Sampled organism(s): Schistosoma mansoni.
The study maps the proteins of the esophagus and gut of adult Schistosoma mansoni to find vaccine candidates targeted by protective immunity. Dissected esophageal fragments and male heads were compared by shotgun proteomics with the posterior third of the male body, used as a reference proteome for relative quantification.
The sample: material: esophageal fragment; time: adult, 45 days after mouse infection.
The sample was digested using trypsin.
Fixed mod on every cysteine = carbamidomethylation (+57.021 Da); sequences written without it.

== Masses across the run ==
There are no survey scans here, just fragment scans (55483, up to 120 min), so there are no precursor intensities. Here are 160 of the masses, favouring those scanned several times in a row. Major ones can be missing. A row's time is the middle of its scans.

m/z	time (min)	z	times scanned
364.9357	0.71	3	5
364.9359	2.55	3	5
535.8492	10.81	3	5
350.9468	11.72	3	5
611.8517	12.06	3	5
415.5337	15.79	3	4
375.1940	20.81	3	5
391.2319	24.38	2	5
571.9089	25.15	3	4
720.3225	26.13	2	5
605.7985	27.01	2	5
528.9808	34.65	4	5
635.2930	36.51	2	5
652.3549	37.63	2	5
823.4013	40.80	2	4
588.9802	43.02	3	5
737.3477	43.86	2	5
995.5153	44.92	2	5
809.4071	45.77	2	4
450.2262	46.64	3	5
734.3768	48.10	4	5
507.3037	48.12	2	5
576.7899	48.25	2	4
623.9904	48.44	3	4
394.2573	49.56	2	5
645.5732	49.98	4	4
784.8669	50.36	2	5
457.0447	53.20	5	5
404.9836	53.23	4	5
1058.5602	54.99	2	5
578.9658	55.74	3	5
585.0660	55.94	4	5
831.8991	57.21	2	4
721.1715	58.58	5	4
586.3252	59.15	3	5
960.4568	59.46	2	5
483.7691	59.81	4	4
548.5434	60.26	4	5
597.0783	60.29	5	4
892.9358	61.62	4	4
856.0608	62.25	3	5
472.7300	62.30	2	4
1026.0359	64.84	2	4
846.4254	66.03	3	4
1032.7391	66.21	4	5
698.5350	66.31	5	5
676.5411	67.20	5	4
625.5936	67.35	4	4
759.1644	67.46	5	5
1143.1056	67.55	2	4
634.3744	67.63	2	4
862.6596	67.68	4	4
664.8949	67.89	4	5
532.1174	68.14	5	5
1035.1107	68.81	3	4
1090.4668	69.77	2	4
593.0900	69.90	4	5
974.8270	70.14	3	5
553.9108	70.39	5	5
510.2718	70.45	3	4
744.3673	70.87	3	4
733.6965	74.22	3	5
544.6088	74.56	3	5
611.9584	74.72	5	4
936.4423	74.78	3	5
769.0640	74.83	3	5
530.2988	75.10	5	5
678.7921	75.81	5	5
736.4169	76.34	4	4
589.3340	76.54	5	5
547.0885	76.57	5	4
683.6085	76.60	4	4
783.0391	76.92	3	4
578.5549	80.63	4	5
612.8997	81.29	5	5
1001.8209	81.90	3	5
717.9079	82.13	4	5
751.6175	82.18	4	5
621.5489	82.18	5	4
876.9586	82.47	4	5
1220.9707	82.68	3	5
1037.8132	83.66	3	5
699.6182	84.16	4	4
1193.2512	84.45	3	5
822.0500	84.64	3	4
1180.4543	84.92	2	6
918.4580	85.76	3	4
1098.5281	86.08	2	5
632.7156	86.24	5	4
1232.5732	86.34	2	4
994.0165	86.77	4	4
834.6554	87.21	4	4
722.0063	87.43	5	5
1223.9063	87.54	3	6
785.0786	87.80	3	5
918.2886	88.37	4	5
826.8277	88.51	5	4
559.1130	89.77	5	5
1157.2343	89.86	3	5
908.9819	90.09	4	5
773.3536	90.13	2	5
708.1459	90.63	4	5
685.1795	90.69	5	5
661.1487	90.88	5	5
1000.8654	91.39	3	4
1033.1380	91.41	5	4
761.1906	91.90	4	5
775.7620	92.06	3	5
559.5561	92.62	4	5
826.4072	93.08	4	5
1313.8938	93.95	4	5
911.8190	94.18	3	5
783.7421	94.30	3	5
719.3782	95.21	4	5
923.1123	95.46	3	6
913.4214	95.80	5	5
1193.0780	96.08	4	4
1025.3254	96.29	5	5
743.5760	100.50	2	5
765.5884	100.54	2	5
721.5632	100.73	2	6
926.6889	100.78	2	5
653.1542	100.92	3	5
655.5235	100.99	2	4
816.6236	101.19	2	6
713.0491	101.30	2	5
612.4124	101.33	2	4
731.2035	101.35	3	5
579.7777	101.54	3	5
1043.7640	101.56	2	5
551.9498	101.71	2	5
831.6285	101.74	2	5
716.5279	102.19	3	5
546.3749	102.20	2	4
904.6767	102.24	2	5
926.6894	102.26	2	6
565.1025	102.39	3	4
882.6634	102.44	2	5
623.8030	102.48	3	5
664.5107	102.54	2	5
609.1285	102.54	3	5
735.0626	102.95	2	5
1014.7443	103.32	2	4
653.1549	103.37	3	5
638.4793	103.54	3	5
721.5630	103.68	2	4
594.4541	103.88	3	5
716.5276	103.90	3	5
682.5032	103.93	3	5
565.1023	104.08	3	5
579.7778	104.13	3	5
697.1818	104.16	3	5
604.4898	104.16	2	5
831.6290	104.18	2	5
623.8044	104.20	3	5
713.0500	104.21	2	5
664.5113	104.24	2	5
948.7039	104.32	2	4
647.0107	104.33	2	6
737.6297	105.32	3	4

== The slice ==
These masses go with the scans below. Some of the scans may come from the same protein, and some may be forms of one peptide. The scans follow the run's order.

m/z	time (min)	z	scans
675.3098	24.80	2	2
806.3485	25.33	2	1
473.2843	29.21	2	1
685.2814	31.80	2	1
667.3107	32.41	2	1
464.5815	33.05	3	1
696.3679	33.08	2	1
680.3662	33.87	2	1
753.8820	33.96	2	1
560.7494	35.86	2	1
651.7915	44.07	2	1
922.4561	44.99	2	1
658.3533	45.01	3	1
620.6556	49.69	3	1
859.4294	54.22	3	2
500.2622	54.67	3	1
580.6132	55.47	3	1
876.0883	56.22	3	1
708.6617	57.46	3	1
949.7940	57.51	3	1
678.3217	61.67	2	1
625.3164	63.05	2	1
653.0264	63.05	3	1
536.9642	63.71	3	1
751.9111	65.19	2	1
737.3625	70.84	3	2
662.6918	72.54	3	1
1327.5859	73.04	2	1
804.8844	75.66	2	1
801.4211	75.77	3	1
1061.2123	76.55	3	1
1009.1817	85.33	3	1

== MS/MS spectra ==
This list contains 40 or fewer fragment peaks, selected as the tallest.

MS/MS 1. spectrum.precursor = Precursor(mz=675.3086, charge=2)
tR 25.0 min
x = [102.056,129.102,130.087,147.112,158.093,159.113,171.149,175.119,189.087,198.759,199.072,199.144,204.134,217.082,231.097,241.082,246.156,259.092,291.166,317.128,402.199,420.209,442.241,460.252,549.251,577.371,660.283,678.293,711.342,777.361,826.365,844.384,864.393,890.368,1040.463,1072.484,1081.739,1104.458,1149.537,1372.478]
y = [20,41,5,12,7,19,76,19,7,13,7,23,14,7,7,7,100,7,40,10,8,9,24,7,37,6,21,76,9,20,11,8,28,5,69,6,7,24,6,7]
Peptide: GRLDM(+15.99)ADDVDAR (90%)
Source protein: Tyrosinase_Cu-bd domain-containing protein (A0A5K4F665)
Peak labels:
- y1-NH3, 158.093
- y1, 175.119
- y2, 246.156
- b4, 442.241
- y4, 460.252
- b7-CH4SO, 711.342
- b8-CH4SO, 826.365
- y8-CH4SO, 844.384
- b8, 890.368
- b10-CH4SO, 1040.463
- y10-CH4SO, 1072.484
- b10, 1104.458
Probably co-isolated: VVDTEEKEDSKTADSEASVEEESGK/4 at m/z 675.31, with y1 147.112, b2 199.144, y2 204.134, y3 291.166, y4 420.209, y5 549.251, y6 678.293, y7 777.361, y8 864.393

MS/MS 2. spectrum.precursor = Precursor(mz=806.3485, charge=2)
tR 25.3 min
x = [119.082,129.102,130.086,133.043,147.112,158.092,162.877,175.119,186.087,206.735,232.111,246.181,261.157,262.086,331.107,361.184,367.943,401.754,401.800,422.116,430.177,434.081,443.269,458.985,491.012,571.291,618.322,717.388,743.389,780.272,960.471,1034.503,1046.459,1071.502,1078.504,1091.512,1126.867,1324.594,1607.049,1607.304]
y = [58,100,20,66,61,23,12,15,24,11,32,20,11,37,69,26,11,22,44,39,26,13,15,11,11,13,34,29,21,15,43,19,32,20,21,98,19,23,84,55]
Peptide: TCCVMGADVGGDKNK (99%)
Source protein: Calpain catalytic domain-containing protein (A0A5K4F2L7)
Peak labels:
- y1-H2O, 129.102
- y1-NH3, 130.086
- C(cam) immonium, 133.043
- y1, 147.112
- y2, 261.157
- b2, 262.086
- b3, 422.116
- y6, 618.322
- y7, 717.388
- b7, 780.272
- y10, 960.471
- y11, 1091.512

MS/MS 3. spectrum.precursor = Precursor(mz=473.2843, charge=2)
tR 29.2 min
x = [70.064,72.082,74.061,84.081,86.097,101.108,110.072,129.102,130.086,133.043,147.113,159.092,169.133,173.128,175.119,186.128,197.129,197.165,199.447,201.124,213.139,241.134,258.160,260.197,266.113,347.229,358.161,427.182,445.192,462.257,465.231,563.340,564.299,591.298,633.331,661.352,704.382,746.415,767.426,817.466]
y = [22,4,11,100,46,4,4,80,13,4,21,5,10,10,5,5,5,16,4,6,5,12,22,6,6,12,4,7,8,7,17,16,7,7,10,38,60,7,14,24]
Peptide: KILEDSLK (99%)
Source protein: Receptor expression-enhancing protein (A0A3Q0KJR0)
Peak labels:
- K-NH3 immonium, 84.081
- L/I immonium, 86.097
- a1, 101.108
- y1-H2O, 129.102
- y1-NH3, 130.086
- y1, 147.113
- y2, 260.197
- y3, 347.229
- internal LED, 358.161
- internal LEDS, 445.192
- y4, 462.257
- y5, 591.298
- y6, 704.382
- y7, 817.466

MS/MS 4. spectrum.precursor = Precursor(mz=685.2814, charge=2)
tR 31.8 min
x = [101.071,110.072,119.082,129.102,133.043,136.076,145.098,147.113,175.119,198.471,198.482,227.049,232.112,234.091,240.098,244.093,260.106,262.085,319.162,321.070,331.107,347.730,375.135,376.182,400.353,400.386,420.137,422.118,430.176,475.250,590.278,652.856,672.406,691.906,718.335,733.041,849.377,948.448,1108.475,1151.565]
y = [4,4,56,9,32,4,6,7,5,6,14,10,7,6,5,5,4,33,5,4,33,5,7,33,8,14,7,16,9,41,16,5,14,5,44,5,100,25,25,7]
Against scan 2, the neutral mass is about 242.13 Da lighter. Recurring here: that scan's b2, b3 and y1. Moved by the same mass: scan 2's y6 to 376.182 (y4 here), y7 to 475.250 (y5 here), y10 to 718.335 (y8 here), y11 to 849.377 (y9 here).
Peptide: TCCVMGADVGGDK (99%)
Source protein: Calpain catalytic domain-containing protein (A0A5K4F2L7)
Peak labels:
- y1-H2O, 129.102
- C(cam) immonium, 133.043
- y1, 147.113
- internal CV-CO, 232.112
- a2, 234.091
- internal GAD, 244.093
- internal CV, 260.106
- b2, 262.085
- y3, 319.162
- internal CC, 321.070
- internal MGAD, 375.135
- y4, 376.182
- internal CCV, 420.137
- b3, 422.118
- y5, 475.250
- y6, 590.278
- y8, 718.335
- y9, 849.377
- y10, 948.448
- y11, 1108.475

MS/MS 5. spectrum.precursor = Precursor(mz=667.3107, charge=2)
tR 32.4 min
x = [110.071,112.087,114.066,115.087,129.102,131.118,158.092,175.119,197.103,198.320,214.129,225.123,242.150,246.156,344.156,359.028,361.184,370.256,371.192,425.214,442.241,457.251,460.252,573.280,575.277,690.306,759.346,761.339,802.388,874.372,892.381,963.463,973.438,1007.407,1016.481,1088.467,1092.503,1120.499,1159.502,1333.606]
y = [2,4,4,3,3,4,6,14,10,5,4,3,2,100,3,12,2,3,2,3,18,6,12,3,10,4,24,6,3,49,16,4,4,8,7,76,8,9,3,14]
Compared with scan 1, the neutral mass is about 16.00 Da lighter. Recurring here: that scan's b4, y1, y2 and y4. Moved by the same mass: scan 1's b8 to 874.372, b10 to 1088.467.
Peptide: GRLDMADDVDAR (99%)
Source protein: Tyrosinase_Cu-bd domain-containing protein (A0A5K4F665)
Peak labels:
- R-NH3 immonium, 112.087
- y1-NH3, 158.092
- y1, 175.119
- b2-NH3, 197.103
- b2, 214.129
- y2, 246.156
- y3-NH3, 344.156
- y3, 361.184
- b4-NH3, 425.214
- b4, 442.241
- y4, 460.252
- b5, 573.280
- y5, 575.277
- y6, 690.306
- b7, 759.346
- y7, 761.339
- b8, 874.372
- y8, 892.381
- b9, 973.438
- y9, 1007.407
- b10, 1088.467
- y10, 1120.499
- b11, 1159.502

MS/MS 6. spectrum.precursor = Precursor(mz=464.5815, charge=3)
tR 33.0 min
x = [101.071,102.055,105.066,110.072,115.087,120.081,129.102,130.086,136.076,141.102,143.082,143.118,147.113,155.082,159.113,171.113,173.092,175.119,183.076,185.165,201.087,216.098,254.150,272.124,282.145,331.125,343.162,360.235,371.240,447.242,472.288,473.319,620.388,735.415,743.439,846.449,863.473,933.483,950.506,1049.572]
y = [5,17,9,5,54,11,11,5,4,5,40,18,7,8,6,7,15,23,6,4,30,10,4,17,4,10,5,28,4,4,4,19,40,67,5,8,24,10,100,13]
Peptide: AAEAVSQDFIGKR (99%)
Source protein: Receptor expression-enhancing protein (A0A3Q0KJR0)
Peak labels:
- Q immonium, 101.071
- E immonium, 102.055
- a2, 115.087
- F immonium, 120.081
- b2, 143.082
- internal AV-CO, 143.118
- internal AV, 171.113
- internal AE-CO, 173.092
- y1, 175.119
- internal AE-H2O, 183.076
- internal AE, 201.087
- internal SQ, 216.098
- b3, 272.124
- internal SQD, 331.125
- b4, 343.162
- y3, 360.235
- y4, 473.319
- y5, 620.388
- y6, 735.415
- y7-NH3, 846.449
- y7, 863.473
- y8-NH3, 933.483
- y8, 950.506
- y9, 1049.572

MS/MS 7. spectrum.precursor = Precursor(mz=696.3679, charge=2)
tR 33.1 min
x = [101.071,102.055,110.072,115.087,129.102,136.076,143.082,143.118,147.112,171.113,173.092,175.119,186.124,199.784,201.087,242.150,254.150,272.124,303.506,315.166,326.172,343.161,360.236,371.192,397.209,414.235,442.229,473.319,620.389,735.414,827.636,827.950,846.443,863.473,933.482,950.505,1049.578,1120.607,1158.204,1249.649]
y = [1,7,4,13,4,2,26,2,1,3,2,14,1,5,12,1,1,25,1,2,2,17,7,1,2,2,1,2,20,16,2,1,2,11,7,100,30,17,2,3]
The same neutral mass as scan 6, in a different charge state and at about the same time. Shared peaks include that scan's y1, y3, y4, y5, y6, y7, y8 and y9.
Peptide: AAEAVSQDFIGKR (99%)
Source protein: Receptor expression-enhancing protein (A0A3Q0KJR0)
Peak labels:
- Q immonium, 101.071
- E immonium, 102.055
- a2, 115.087
- b2, 143.082
- internal AV-CO, 143.118
- internal AV, 171.113
- internal AE-CO, 173.092
- y1, 175.119
- internal GK, 186.124
- internal AE, 201.087
- b3, 272.124
- a4, 315.166
- b4, 343.161
- y3, 360.236
- internal AEAV, 371.192
- a5, 414.235
- b5, 442.229
- y4, 473.319
- y5, 620.389
- y6, 735.414
- y7-NH3, 846.443
- y7, 863.473
- y8-NH3, 933.482
- y8, 950.505
- y9, 1049.578
- y10, 1120.607
- y11, 1249.649

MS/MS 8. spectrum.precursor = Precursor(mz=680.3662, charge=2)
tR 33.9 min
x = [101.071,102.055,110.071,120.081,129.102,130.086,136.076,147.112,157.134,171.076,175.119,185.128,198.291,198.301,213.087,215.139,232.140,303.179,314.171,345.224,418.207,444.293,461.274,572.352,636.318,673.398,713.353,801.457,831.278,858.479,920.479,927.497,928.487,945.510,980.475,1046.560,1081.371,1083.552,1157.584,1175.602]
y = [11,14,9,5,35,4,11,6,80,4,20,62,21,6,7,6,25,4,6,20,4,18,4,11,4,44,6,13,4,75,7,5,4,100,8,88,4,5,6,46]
Peptide: ALETSGQTQVLGR (99%)
Source protein: Calponin-homology (CH) domain-containing protein (A0A5K4F2Q4)
Peak labels:
- Q immonium, 101.071
- E immonium, 102.055
- a2, 157.134
- y1, 175.119
- b2, 185.128
- y2, 232.140
- b3, 314.171
- y3, 345.224
- y4, 444.293
- y5, 572.352
- y6, 673.398
- y7, 801.457
- y8, 858.479
- y9-H2O, 927.497
- y9-NH3, 928.487
- y9, 945.510
- y10, 1046.560
- y11-H2O, 1157.584
- y11, 1175.602

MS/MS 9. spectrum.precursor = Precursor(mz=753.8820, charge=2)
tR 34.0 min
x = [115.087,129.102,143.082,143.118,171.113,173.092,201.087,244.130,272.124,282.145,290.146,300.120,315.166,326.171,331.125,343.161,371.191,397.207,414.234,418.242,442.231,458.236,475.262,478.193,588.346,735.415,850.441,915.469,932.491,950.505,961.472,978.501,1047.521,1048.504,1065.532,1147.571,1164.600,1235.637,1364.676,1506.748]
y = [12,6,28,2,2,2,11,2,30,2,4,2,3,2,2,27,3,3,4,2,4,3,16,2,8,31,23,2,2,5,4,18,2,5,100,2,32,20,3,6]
Relative to scan 6, this peptide measures about 115.03 Da heavier. The peaks in common include that scan's b2, b3 and b4. Moved by the same mass: that scan's y1 to 290.146 (y2 here), y3 to 475.262 (y4 here), y4 to 588.346 (y5 here), y5 to 735.415 (y6 here), y6 to 850.441 (y7 here).
Peptide: AAEAVSQDFIGKRD (99%)
Source protein: Receptor expression-enhancing protein (A0A3Q0KJR0)
Peak labels:
- a2, 115.087
- b2, 143.082
- internal AV-CO, 143.118
- internal AV, 171.113
- internal AE-CO, 173.092
- internal AE, 201.087
- a3, 244.130
- b3, 272.124
- y2, 290.146
- a4, 315.166
- internal SQD, 331.125
- b4, 343.161
- internal AEAV, 371.191
- a5, 414.234
- y3, 418.242
- b5, 442.231
- y4-NH3, 458.236
- y4, 475.262
- internal SQDF, 478.193
- y5, 588.346
- y6, 735.415
- y7, 850.441
- y8-NH3, 961.472
- y8, 978.501
- y9-H2O, 1047.521
- y9-NH3, 1048.504
- y9, 1065.532
- y10-NH3, 1147.571
- y10, 1164.600
- y11, 1235.637
- y12, 1364.676
- prec, 1506.748

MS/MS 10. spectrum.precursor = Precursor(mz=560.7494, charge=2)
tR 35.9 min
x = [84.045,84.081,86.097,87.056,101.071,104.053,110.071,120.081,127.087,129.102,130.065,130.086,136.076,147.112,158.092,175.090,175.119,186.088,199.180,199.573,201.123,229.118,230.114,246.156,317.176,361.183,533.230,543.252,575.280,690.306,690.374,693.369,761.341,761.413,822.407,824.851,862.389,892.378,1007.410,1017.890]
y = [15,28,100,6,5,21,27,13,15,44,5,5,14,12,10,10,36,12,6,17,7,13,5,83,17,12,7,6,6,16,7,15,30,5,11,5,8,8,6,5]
Relative to scan 5, the neutral mass is about 213.12 Da lighter. The peaks in common include scan 5's y1, y2, y3, y5, y6, y7, y8 and y9. Moved by the same mass: that scan's b4 to 229.118 (b2 here).
Peptide: LDMADDVDAR (99%)
Source protein: Tyrosinase_Cu-bd domain-containing protein (A0A5K4F665)
Peak labels:
- L/I immonium, 86.097
- M immonium, 104.053
- y1-NH3, 158.092
- y1, 175.119
- a2, 201.123
- b2, 229.118
- y2, 246.156
- y3, 361.183
- y5, 575.280
- y6, 690.306
- y7, 761.341
- y8, 892.378
- y9, 1007.410

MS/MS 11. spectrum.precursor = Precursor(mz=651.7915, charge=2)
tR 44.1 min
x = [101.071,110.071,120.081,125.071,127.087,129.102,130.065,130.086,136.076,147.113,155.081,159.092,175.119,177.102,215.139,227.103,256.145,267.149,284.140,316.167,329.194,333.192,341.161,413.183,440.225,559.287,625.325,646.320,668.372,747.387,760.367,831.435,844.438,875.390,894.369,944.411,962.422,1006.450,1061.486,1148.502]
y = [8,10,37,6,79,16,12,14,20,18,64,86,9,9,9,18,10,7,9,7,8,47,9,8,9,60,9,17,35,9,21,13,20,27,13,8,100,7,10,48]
Peptide: GPWSDNSPEWK (99%)
Source protein: Calpain catalytic domain-containing protein (A0A5K4F2L7)
Peak labels:
- a2, 127.087
- y1-H2O, 129.102
- y1-NH3, 130.086
- y1, 147.113
- b2, 155.081
- W immonium, 159.092
- internal PE, 227.103
- internal PW-CO, 256.145
- internal PW, 284.140
- y2-NH3, 316.167
- y2, 333.192
- b3, 341.161
- internal PEW, 413.183
- y4, 559.287
- y5, 646.320
- y6, 760.367
- y7, 875.390
- y8-H2O, 944.411
- y8, 962.422
- y9, 1148.502

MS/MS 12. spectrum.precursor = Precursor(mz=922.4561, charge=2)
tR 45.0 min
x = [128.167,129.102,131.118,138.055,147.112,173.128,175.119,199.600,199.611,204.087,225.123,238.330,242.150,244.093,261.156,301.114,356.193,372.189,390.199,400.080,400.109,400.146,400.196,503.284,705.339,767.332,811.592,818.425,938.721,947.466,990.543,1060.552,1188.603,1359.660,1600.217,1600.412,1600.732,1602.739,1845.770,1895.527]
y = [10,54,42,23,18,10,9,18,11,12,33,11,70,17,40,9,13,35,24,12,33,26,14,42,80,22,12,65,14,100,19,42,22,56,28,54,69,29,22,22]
Peptide: LQNEGNQIELSDIENK (99%)
Source protein: Calponin-homology (CH) domain-containing protein (A0A5K4F2Q4)
Peak labels:
- y1-H2O, 129.102
- y1, 147.112
- b2-NH3, 225.123
- b2, 242.150
- internal NE, 244.093
- y2, 261.156
- internal NEG, 301.114
- b3, 356.193
- y3-H2O, 372.189
- y3, 390.199
- y4, 503.284
- y6, 705.339
- b7-NH3, 767.332
- y7, 818.425
- y8, 947.466
- y9, 1060.552
- y10, 1188.603
- y12, 1359.660
- y14, 1602.739

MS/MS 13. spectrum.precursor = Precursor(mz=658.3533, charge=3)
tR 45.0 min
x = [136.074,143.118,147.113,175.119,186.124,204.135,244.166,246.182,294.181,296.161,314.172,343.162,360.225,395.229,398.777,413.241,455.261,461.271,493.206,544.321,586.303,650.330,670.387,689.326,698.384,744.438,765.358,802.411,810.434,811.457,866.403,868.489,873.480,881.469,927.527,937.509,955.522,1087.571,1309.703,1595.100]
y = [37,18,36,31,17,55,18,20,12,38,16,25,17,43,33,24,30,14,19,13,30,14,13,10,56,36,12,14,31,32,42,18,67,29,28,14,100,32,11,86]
Peptide: REELGLIGSHAYSVTGVGK (99%)
Source protein: Calpain catalytic domain-containing protein (A0A5K4F2L7)
Peak labels:
- Y immonium, 136.074
- y1, 147.113
- y2-H2O, 186.124
- y2, 204.135
- y4, 360.225
- internal ELGL, 413.241
- y5, 461.271
- a6, 670.387
- b6, 698.384
- y8, 810.434
- b8, 868.489
- y9, 881.469
- a9, 927.527
- b9-H2O, 937.509
- b9, 955.522

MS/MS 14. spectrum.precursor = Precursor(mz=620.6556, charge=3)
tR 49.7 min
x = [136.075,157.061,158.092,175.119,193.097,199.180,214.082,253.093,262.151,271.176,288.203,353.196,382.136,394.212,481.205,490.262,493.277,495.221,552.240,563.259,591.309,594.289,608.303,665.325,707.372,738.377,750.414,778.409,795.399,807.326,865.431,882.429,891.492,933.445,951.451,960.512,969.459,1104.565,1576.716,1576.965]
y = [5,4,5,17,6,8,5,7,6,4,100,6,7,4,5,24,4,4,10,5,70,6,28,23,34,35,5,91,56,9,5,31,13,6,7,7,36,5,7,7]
Peptide: IIEHDVALSSGFTSDLR (99%)
Source protein: Tyrosinase_Cu-bd domain-containing protein (A0A5K4F665)
Peak labels:
- y1-NH3, 158.092
- y1, 175.119
- a2, 199.180
- internal HD, 253.093
- y2-NH3, 271.176
- y2, 288.203
- internal EHD, 382.136
- internal EHDV, 481.205
- y4, 490.262
- b4, 493.277
- internal IEHD, 495.221
- y5, 591.309
- b5, 608.303
- b6, 707.372
- y6, 738.377
- a7, 750.414
- b7, 778.409
- y7, 795.399
- y8, 882.429
- b8, 891.492
- y9-H2O, 951.451
- b9-H2O, 960.512
- y9, 969.459
- b11-H2O, 1104.565

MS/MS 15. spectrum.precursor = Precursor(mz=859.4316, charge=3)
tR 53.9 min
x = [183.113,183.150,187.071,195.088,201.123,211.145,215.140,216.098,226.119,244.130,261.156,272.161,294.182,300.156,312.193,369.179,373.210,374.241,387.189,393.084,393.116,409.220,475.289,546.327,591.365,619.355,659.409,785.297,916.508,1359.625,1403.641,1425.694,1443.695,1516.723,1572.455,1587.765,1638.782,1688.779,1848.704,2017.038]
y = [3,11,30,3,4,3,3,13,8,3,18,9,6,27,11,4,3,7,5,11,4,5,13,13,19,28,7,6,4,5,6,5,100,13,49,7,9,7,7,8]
Peptide: DAISQPITIGHPEDADEQLATLNK (90%)
Source protein: Calponin-homology (CH) domain-containing protein (A0A5K4F2Q4)
Peak labels:
- internal IS-H2O, 183.113
- internal PI-CO, 183.150
- b2, 187.071
- internal GH, 195.088
- internal IS, 201.123
- internal PI, 211.145
- internal IT, 215.140
- internal SQ, 216.098
- internal QP, 226.119
- y2-NH3, 244.130
- y2, 261.156
- a3, 272.161
- internal PIT-H2O, 294.182
- b3, 300.156
- internal PIT, 312.193
- b4-H2O, 369.179
- y3, 374.241
- b4, 387.189
- internal TIGH, 409.220
- y4, 475.289
- y5, 546.327
- internal PITIGH, 619.355
- y6, 659.409
- y8, 916.508
- y13-H2O, 1425.694
- y13, 1443.695

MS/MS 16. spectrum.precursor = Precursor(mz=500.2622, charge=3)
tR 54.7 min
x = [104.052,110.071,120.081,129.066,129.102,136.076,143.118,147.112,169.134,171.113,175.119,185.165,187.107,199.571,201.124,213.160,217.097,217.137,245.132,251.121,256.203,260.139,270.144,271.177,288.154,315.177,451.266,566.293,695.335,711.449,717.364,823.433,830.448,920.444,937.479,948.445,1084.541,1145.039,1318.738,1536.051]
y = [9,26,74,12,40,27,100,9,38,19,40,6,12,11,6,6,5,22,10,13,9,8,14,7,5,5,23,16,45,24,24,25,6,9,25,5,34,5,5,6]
Peptide: GILMFNKEDYLR (99%)
Source protein: Calpain catalytic domain-containing protein (A0A5K4F2L7)
Peak labels:
- M immonium, 104.052
- F immonium, 120.081
- Y immonium, 136.076
- a2, 143.118
- b2, 171.113
- y1, 175.119
- internal LM-CO, 217.137
- internal LM, 245.132
- a3, 256.203
- y2-NH3, 271.177
- y3, 451.266
- y4, 566.293
- y5, 695.335
- y6, 823.433
- y7-NH3, 920.444
- y7, 937.479
- y8, 1084.541

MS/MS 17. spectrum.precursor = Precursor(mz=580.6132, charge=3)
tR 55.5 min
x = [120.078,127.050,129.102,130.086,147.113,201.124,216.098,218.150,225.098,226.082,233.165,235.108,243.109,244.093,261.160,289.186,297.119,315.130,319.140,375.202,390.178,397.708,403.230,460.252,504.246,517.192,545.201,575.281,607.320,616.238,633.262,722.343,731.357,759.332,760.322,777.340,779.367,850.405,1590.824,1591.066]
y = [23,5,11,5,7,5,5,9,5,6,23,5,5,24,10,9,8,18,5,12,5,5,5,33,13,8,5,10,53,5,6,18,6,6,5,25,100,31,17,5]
Peptide: FINEASDLAGDFGNAAK (99%)
Source protein: Receptor expression-enhancing protein (A0A3Q0KJR0)
Peak labels:
- y1-H2O, 129.102
- y1-NH3, 130.086
- y1, 147.113
- y2-NH3, 201.124
- internal NE-CO, 216.098
- y2, 218.150
- internal NE-H2O, 226.082
- a2, 233.165
- internal GNA, 243.109
- internal NE, 244.093
- b2, 261.160
- y3, 289.186
- internal NEA-H2O, 297.119
- internal NEA, 315.130
- internal FGN, 319.140
- b3, 375.202
- internal FGNA, 390.178
- y4, 403.230
- y5, 460.252
- b4, 504.246
- b5, 575.281
- y6, 607.320
- y7, 722.343
- b7-H2O, 759.332
- b7, 777.340
- y8, 779.367
- y9, 850.405

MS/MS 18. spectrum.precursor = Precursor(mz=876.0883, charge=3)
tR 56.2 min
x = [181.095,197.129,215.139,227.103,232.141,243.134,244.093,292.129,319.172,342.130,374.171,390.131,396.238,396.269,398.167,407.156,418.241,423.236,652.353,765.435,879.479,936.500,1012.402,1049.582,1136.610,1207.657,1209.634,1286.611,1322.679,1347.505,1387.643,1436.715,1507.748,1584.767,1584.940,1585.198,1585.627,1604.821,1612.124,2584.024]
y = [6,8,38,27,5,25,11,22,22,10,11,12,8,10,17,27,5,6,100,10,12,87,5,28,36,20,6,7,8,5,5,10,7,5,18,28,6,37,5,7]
Peptide: ELYQDPEFPANDASIGNLPHVSGR (99%)
Source protein: Calpain catalytic domain-containing protein (A0A5K4F2L7)
Peak labels:
- a2, 215.139
- internal PE, 227.103
- y2, 232.141
- b2, 243.134
- internal QD, 244.093
- internal YQ, 292.129
- y3, 319.172
- internal DPE, 342.130
- internal PEF, 374.171
- internal PAND, 398.167
- internal YQD, 407.156
- y4, 418.241
- y6, 652.353
- y7, 765.435
- y8, 879.479
- y9, 936.500
- y10, 1049.582
- y11, 1136.610
- y12, 1207.657
- y13, 1322.679
- y14, 1436.715
- y15, 1507.748
- y16, 1604.821

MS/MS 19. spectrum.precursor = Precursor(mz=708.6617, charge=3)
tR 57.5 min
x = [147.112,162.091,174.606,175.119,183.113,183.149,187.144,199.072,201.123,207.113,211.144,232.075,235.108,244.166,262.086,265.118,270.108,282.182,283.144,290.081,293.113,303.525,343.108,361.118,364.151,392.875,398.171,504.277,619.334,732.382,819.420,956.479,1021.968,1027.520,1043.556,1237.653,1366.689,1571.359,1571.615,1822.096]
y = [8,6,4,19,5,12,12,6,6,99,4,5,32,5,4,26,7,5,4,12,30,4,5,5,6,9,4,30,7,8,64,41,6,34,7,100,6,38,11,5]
Peptide: SFYEACEPLAHSLDSLER (99%)
Source protein: Calponin-homology (CH) domain-containing protein (A0A5K4F2Q4)
Peak labels:
- y1, 175.119
- internal SL-H2O, 183.113
- internal PL-CO, 183.149
- internal SL, 201.123
- a2, 207.113
- internal PL, 211.144
- internal AC, 232.075
- b2, 235.108
- internal CE-CO, 262.086
- internal YE-CO, 265.118
- internal PLA, 282.182
- internal CE, 290.081
- internal YE, 293.113
- internal EAC-H2O, 343.108
- internal EAC, 361.118
- internal YEA, 364.151
- b3, 398.171
- y4, 504.277
- y11++, 619.334
- y6, 732.382
- y7, 819.420
- y8, 956.479
- y9, 1027.520
- y11, 1237.653
- y12, 1366.689

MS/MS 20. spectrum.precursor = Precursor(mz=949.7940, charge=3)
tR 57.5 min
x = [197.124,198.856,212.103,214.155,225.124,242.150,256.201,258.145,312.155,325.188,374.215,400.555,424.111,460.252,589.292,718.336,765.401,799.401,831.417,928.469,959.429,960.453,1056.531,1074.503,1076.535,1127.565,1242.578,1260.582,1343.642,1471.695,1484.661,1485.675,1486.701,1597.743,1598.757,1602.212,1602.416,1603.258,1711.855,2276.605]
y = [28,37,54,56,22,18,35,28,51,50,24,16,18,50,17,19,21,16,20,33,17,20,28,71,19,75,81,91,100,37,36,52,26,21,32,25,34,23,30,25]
Peptide: QLDNNNNPNIIISHWNELEEGQQK (90%)
Source protein: Tyrosinase_Cu-bd domain-containing protein (A0A5K4F665)
Peak labels:
- a2, 214.155
- b2-NH3, 225.124
- b2, 242.150
- y2-NH3, 258.145
- internal PNI, 325.188
- y4, 460.252
- y5, 589.292
- y6, 718.336
- y7, 831.417
- y8, 960.453
- b18-H2O++, 1056.531
- y9, 1074.503
- y10-H2O, 1242.578
- y10, 1260.582
- y12, 1484.661
- y12 13C, 1485.675
- y13, 1597.743
- y13 13C, 1598.757
Probably co-isolated: VTEVQTDAQYMFLAQR/2 at m/z 950.47, with y3 374.215, y6 765.401, y7 928.469, y9 1127.565, y11 1343.642, y12 1471.695

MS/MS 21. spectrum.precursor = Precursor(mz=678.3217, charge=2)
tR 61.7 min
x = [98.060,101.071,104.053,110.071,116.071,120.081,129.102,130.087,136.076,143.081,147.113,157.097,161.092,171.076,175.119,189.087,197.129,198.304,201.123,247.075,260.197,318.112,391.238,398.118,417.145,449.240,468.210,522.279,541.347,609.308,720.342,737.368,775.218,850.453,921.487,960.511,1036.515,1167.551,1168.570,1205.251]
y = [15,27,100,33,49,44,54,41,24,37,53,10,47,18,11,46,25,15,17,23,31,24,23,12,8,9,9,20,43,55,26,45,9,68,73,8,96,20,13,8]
Peptide: STMDALQSMMLK (99%)
Source protein: Calpain catalytic domain-containing protein (A0A5K4F2L7)
Peak labels:
- Q immonium, 101.071
- M immonium, 104.053
- y1-H2O, 129.102
- y1-NH3, 130.087
- y1, 147.113
- a2, 161.092
- b2-H2O, 171.076
- b2, 189.087
- internal MD, 247.075
- y2, 260.197
- internal MDA, 318.112
- y3, 391.238
- b4-H2O, 417.145
- y4, 522.279
- y5, 609.308
- y6-NH3, 720.342
- y6, 737.368
- y7, 850.453
- y8, 921.487
- y9, 1036.515
- y10, 1167.551

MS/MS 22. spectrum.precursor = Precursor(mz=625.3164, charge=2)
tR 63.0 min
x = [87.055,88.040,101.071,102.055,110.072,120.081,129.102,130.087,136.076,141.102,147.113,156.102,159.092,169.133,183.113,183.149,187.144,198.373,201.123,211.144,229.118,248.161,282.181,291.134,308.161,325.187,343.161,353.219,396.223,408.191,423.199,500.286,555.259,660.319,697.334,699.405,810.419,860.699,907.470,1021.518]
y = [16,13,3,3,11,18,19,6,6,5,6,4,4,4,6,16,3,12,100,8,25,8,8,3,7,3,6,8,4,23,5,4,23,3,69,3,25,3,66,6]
Peptide: DINPLAAFCTK (99%)
Source protein: Calpain catalytic domain-containing protein (A0A5K4F2L7)
Peak labels:
- N immonium, 87.055
- a1, 88.040
- F immonium, 120.081
- y1-H2O, 129.102
- y1-NH3, 130.087
- y1, 147.113
- internal PL-CO, 183.149
- a2, 201.123
- internal PL, 211.144
- b2, 229.118
- y2, 248.161
- internal PLA, 282.181
- internal INP, 325.187
- b3, 343.161
- internal PLAA, 353.219
- internal NPLA, 396.223
- y3, 408.191
- internal PLAAF, 500.286
- y4, 555.259
- internal PLAAFC, 660.319
- y6, 697.334
- y7, 810.419
- y8, 907.470
- y9, 1021.518

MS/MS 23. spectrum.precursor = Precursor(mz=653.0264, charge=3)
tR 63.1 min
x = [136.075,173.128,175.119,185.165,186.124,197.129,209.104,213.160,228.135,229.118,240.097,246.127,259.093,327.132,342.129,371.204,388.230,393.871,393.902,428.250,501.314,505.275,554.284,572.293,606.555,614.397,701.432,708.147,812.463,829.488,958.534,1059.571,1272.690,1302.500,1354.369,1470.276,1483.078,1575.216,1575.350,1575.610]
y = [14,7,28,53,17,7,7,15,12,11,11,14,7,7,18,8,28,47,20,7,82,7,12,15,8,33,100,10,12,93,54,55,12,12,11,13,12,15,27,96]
Peptide: IVEETINVTEQSLLNVR (99%)
Source protein: Tyrosinase_Cu-bd domain-containing protein (A0A5K4F665)
Peak labels:
- y1, 175.119
- a2, 185.165
- b2, 213.160
- internal IN, 228.135
- internal VE, 229.118
- internal EE, 259.093
- y3-NH3, 371.204
- y3, 388.230
- internal TINV, 428.250
- y4, 501.314
- b5-H2O, 554.284
- b5, 572.293
- y5, 614.397
- y6, 701.432
- y7-NH3, 812.463
- y7, 829.488
- y8, 958.534
- y9, 1059.571
- y11, 1272.690

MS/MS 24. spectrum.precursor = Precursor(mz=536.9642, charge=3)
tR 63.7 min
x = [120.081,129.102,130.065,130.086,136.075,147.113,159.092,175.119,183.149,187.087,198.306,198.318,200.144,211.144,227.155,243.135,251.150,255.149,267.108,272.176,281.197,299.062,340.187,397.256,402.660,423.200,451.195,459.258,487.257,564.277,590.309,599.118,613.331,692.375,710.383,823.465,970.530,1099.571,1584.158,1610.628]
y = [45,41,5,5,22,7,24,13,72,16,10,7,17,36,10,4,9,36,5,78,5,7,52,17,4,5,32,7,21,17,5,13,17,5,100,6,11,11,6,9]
Peptide: WIPIEFLPSEHIK (99%)
Source protein: Calponin-homology (CH) domain-containing protein (A0A5K4F2Q4)
Peak labels:
- F immonium, 120.081
- y1-H2O, 129.102
- y1-NH3, 130.086
- y1, 147.113
- W immonium, 159.092
- internal IP-CO, 183.149
- internal IP, 211.144
- internal IE, 243.135
- internal HI, 251.150
- internal EH, 267.108
- a2, 272.176
- internal PIE, 340.187
- y3, 397.256
- internal PSEH, 451.195
- internal PIEF, 487.257
- internal PSEHI, 564.277
- y5, 613.331
- y6-H2O, 692.375
- y6, 710.383
- y7, 823.465
- y8, 970.530
- y9, 1099.571

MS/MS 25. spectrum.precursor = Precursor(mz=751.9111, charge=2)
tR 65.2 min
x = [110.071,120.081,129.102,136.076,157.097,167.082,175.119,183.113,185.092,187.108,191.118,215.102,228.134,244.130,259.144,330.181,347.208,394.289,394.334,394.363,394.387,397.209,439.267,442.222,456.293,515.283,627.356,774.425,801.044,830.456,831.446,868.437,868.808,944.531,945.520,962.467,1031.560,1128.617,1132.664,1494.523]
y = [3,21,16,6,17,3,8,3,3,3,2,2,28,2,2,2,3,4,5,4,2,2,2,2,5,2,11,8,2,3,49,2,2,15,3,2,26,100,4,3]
Peptide: GVAFPSLGFGNPALR (99%)
Source protein: Calponin-homology (CH) domain-containing protein (A0A5K4F2Q4)
Peak labels:
- F immonium, 120.081
- a2, 129.102
- b2, 157.097
- internal PS-H2O, 167.082
- y1, 175.119
- internal PS, 185.092
- b3, 228.134
- y4-NH3, 439.267
- y4, 456.293
- y6, 627.356
- y7, 774.425
- y8, 831.446
- y9, 944.531
- y10, 1031.560
- y11, 1128.617

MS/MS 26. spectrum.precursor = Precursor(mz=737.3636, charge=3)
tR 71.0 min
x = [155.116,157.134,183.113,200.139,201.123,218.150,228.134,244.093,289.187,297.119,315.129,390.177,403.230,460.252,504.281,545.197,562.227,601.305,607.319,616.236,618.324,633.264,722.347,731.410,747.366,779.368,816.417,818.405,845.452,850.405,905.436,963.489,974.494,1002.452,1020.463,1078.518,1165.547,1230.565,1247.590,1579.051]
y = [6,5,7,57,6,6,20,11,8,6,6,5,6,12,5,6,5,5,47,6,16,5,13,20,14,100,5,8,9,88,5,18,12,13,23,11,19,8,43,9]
Relative to scan 17, this peptide measures about 470.25 Da heavier. The peaks in common include scan 17's y2, y3, y4, y5, y6, y7, y8 and y9. Moved by the same mass: that scan's b2 to 731.410 (b6 here), b3 to 845.452 (b7 here), b4 to 974.494 (b8 here), b7 to 1247.590 (b11 here).
Peptide: NIDKFINEASDLAGDFGNAAK (99%)
Source protein: Receptor expression-enhancing protein (A0A3Q0KJR0)
Peak labels:
- a2, 200.139
- y2-NH3, 201.123
- y2, 218.150
- b2, 228.134
- internal NE, 244.093
- y3, 289.187
- internal NEA-H2O, 297.119
- internal NEA, 315.129
- internal FGNA, 390.177
- y4, 403.230
- y5, 460.252
- internal IDKF, 504.281
- y6, 607.319
- b5, 618.324
- y7, 722.347
- b6, 731.410
- y8, 779.368
- b7, 845.452
- y9, 850.405
- y10, 963.489
- b8, 974.494
- y11, 1078.518
- y12, 1165.547
- b11-NH3, 1230.565
- b11, 1247.590

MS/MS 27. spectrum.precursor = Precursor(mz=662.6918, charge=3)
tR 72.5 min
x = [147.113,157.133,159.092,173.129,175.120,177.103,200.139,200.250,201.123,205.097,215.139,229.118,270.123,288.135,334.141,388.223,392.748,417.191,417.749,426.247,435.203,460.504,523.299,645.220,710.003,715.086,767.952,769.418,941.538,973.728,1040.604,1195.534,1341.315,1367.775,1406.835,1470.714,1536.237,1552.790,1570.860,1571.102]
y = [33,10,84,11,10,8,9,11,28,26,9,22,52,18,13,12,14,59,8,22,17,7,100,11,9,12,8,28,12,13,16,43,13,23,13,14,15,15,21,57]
Peptide: FGEWVEVVVDDRIPVVK (75%)
Source protein: Calpain catalytic domain-containing protein (A0A5K4F2L7), if the peptide is right
Peak labels:
- y1, 147.113
- W immonium, 159.092
- y3++, 173.129
- a2, 177.103
- b2, 205.097
- b3, 334.141
- y8, 941.538
- y9, 1040.604
- y12, 1367.775

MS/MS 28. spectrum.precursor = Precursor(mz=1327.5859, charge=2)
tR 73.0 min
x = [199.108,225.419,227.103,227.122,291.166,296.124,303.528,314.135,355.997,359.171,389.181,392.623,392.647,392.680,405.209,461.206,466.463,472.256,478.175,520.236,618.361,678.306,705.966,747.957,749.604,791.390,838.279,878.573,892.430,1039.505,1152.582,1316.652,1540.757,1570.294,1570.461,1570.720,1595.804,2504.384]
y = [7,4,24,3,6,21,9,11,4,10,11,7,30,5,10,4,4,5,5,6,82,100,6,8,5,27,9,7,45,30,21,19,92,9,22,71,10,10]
Peptide: DYPESFCTNPQYLFTIGTDNSGK (90%)
Source protein: Calpain catalytic domain-containing protein (A0A5K4F2L7)
Peak labels:
- internal PE-CO, 199.108
- internal PE, 227.103
- y3, 291.166
- internal PES-H2O, 296.124
- internal PES, 314.135
- internal PQY, 389.181
- y4, 405.209
- internal PESF, 461.206
- y5, 520.236
- y7, 678.306
- y8, 791.390
- y9, 892.430
- y10, 1039.505
- y11, 1152.582
- y14, 1540.757

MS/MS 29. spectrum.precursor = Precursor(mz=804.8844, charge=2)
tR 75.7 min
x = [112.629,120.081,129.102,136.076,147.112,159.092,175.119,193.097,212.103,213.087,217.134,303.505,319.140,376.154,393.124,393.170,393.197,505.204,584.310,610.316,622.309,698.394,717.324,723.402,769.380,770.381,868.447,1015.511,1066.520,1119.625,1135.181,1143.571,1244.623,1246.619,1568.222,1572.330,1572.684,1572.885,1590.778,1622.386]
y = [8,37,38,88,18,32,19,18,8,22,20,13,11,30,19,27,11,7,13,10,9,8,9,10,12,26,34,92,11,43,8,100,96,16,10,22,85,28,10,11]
Peptide: GSGYTGAFVFNFWR (99%)
Source protein: Calpain catalytic domain-containing protein (A0A5K4F2L7)
Peak labels:
- F immonium, 120.081
- Y immonium, 136.076
- W immonium, 159.092
- y1, 175.119
- b6-H2O, 505.204
- y4, 622.309
- y5, 769.380
- y6, 868.447
- y7, 1015.511
- y9, 1143.571
- y10, 1244.623

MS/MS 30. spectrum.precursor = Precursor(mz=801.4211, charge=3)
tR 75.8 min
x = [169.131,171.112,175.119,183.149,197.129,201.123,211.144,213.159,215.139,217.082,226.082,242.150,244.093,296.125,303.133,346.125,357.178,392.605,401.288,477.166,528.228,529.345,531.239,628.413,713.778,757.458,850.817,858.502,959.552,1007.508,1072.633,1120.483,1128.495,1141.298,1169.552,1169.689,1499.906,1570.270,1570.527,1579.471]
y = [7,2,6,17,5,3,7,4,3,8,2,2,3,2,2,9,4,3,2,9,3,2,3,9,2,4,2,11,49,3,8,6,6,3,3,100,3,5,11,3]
Peptide: TDEMISSLNEIPITTEVQLIR (99%)
Source protein: Tyrosinase_Cu-bd domain-containing protein (A0A5K4F665)
Peak labels:
- y1, 175.119
- internal IP-CO, 183.149
- internal IT-H2O, 197.129
- internal IS, 201.123
- internal IP, 211.144
- internal IT, 215.139
- b2, 217.082
- internal NE-H2O, 226.082
- internal QL, 242.150
- internal NE, 244.093
- b3, 346.125
- internal LNE, 357.178
- y3, 401.288
- b4, 477.166
- y4, 529.345
- y5, 628.413
- y6, 757.458
- y7, 858.502
- y8, 959.552
- y9, 1072.633
- b10, 1120.483
- y10, 1169.689

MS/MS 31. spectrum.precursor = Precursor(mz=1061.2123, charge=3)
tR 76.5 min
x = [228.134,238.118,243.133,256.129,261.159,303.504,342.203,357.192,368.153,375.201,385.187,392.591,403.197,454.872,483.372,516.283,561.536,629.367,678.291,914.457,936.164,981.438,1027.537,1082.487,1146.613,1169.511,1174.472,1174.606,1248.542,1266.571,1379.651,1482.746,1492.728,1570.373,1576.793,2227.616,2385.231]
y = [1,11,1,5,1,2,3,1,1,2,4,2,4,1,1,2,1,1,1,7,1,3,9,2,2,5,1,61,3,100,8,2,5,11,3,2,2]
Peptide: REVTLEADLFPGTFILIPSTYNSNQEAR (90%)
Source protein: Calpain catalytic domain-containing protein (A0A5K4F2L7)
Peak labels:
- internal PGT-H2O, 238.118
- internal LE, 243.133
- internal PGT, 256.129
- internal LF, 261.159
- y3-H2O, 357.192
- y3, 375.201
- internal FPGT, 403.197
- internal PGTFI, 516.283
- internal PGTFIL, 629.367
- b8, 914.457
- y8, 981.438
- b9, 1027.537
- y9, 1082.487
- a10, 1146.613
- y10, 1169.511
- b10, 1174.606
- y11-H2O, 1248.542
- y11, 1266.571
- y12, 1379.651
- y13, 1492.728
- b14, 1576.793

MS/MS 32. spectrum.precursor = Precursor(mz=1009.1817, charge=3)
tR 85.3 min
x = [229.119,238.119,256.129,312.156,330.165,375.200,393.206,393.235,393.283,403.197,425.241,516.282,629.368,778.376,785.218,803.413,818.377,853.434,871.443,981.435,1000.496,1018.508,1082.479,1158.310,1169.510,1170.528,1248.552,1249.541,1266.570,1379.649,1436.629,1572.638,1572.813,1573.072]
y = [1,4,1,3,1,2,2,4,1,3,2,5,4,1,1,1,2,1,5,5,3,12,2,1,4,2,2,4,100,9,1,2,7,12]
Compared with scan 31, this peptide measures about 156.09 Da lighter. Recurring here: scan 31's y3, y8, y9, y10, y11 and y12. Shifted by that mass: that scan's b9 to 871.443 (b8 here), b10 to 1018.508 (b9 here).
Peptide: EVTLEADLFPGTFILIPSTYNSNQEAR (90%)
Source protein: Calpain catalytic domain-containing protein (A0A5K4F2L7)
Peak labels:
- b2, 229.119
- internal PGT-H2O, 238.119
- internal PGT, 256.129
- b3-H2O, 312.156
- b3, 330.165
- y3, 375.200
- internal FPGT, 403.197
- b4-H2O, 425.241
- internal PGTFI, 516.282
- internal PGTFIL, 629.368
- y14++, 803.413
- y7, 818.377
- b8-H2O, 853.434
- b8, 871.443
- y8, 981.435
- b9-H2O, 1000.496
- b9, 1018.508
- y9, 1082.479
- y10, 1169.510
- y11-H2O, 1248.552
- y11-NH3, 1249.541
- y11, 1266.570
- y12, 1379.649

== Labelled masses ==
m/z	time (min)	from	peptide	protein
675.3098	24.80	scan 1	GRLDM(+15.99)ADDVDAR	Tyrosinase_Cu-bd domain-containing protein (A0A5K4F665)
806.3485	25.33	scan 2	TCCVMGADVGGDKNK	Calpain catalytic domain-containing protein (A0A5K4F2L7)
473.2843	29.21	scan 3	KILEDSLK	Receptor expression-enhancing protein (A0A3Q0KJR0)
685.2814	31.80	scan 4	TCCVMGADVGGDK	Calpain catalytic domain-containing protein (A0A5K4F2L7)
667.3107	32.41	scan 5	GRLDMADDVDAR	Tyrosinase_Cu-bd domain-containing protein (A0A5K4F665)
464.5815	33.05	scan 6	AAEAVSQDFIGKR	Receptor expression-enhancing protein (A0A3Q0KJR0)
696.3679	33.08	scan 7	AAEAVSQDFIGKR	Receptor expression-enhancing protein (A0A3Q0KJR0)
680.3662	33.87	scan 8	ALETSGQTQVLGR	Calponin-homology (CH) domain-containing protein (A0A5K4F2Q4)
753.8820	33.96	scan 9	AAEAVSQDFIGKRD	Receptor expression-enhancing protein (A0A3Q0KJR0)
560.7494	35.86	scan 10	LDMADDVDAR	Tyrosinase_Cu-bd domain-containing protein (A0A5K4F665)
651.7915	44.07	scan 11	GPWSDNSPEWK	Calpain catalytic domain-containing protein (A0A5K4F2L7)
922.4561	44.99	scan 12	LQNEGNQIELSDIENK	Calponin-homology (CH) domain-containing protein (A0A5K4F2Q4)
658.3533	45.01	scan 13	REELGLIGSHAYSVTGVGK	Calpain catalytic domain-containing protein (A0A5K4F2L7)
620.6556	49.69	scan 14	IIEHDVALSSGFTSDLR	Tyrosinase_Cu-bd domain-containing protein (A0A5K4F665)
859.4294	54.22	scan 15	DAISQPITIGHPEDADEQLATLNK	Calponin-homology (CH) domain-containing protein (A0A5K4F2Q4)
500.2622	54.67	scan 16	GILMFNKEDYLR	Calpain catalytic domain-containing protein (A0A5K4F2L7)
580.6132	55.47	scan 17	FINEASDLAGDFGNAAK	Receptor expression-enhancing protein (A0A3Q0KJR0)
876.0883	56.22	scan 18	ELYQDPEFPANDASIGNLPHVSGR	Calpain catalytic domain-containing protein (A0A5K4F2L7)
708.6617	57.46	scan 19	SFYEACEPLAHSLDSLER	Calponin-homology (CH) domain-containing protein (A0A5K4F2Q4)
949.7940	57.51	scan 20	QLDNNNNPNIIISHWNELEEGQQK	Tyrosinase_Cu-bd domain-containing protein (A0A5K4F665)
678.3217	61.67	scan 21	STMDALQSMMLK	Calpain catalytic domain-containing protein (A0A5K4F2L7)
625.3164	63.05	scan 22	DINPLAAFCTK	Calpain catalytic domain-containing protein (A0A5K4F2L7)
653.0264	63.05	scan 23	IVEETINVTEQSLLNVR	Tyrosinase_Cu-bd domain-containing protein (A0A5K4F665)
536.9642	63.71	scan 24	WIPIEFLPSEHIK	Calponin-homology (CH) domain-containing protein (A0A5K4F2Q4)
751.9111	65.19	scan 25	GVAFPSLGFGNPALR	Calponin-homology (CH) domain-containing protein (A0A5K4F2Q4)
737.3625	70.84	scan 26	NIDKFINEASDLAGDFGNAAK	Receptor expression-enhancing protein (A0A3Q0KJR0)
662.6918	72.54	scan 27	FGEWVEVVVDDRIPVVK (uncertain)	Calpain catalytic domain-containing protein (A0A5K4F2L7), if the peptide is right
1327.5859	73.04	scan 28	DYPESFCTNPQYLFTIGTDNSGK	Calpain catalytic domain-containing protein (A0A5K4F2L7)
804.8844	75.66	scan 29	GSGYTGAFVFNFWR	Calpain catalytic domain-containing protein (A0A5K4F2L7)
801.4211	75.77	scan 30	TDEMISSLNEIPITTEVQLIR	Tyrosinase_Cu-bd domain-containing protein (A0A5K4F665)
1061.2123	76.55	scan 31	REVTLEADLFPGTFILIPSTYNSNQEAR	Calpain catalytic domain-containing protein (A0A5K4F2L7)
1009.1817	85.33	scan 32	EVTLEADLFPGTFILIPSTYNSNQEAR	Calpain catalytic domain-containing protein (A0A5K4F2L7)

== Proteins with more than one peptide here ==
- Scans 1, 5, 10, 14, 20, 23 and 30: 6 peptides of Tyrosinase_Cu-bd domain-containing protein (A0A5K4F665). These scans cover residues 2493-2504, 2522-2538, 6222-6242, 6254-6270 and 7135-7158 of its 7283 residues.
- Scans 2, 4, 11, 13, 16, 18, 21, 22, 28, 29, 31 and 32: 12 peptides of Calpain catalytic domain-containing protein (A0A5K4F2L7). These scans cover residues 146-169, 177-187, 230-243, 336-350, 352-370, 395-405, 481-503, 564-591, 619-630 and 787-798 of its 803 residues. Scan 27 may belong here too.
- Scans 3, 6, 7, 9, 17 and 26: 5 peptides of Receptor expression-enhancing protein (A0A3Q0KJR0). These scans cover residues 9-16, 153-173 and 176-189 of its 189 residues.
- Scans 8, 12, 15, 19, 24 and 25: 6 peptides of Calponin-homology (CH) domain-containing protein (A0A5K4F2Q4). These scans cover residues 979-991, 1158-1181, 2381-2396, 3548-3560, 3568-3585 and 4493-4507 of its 4920 residues.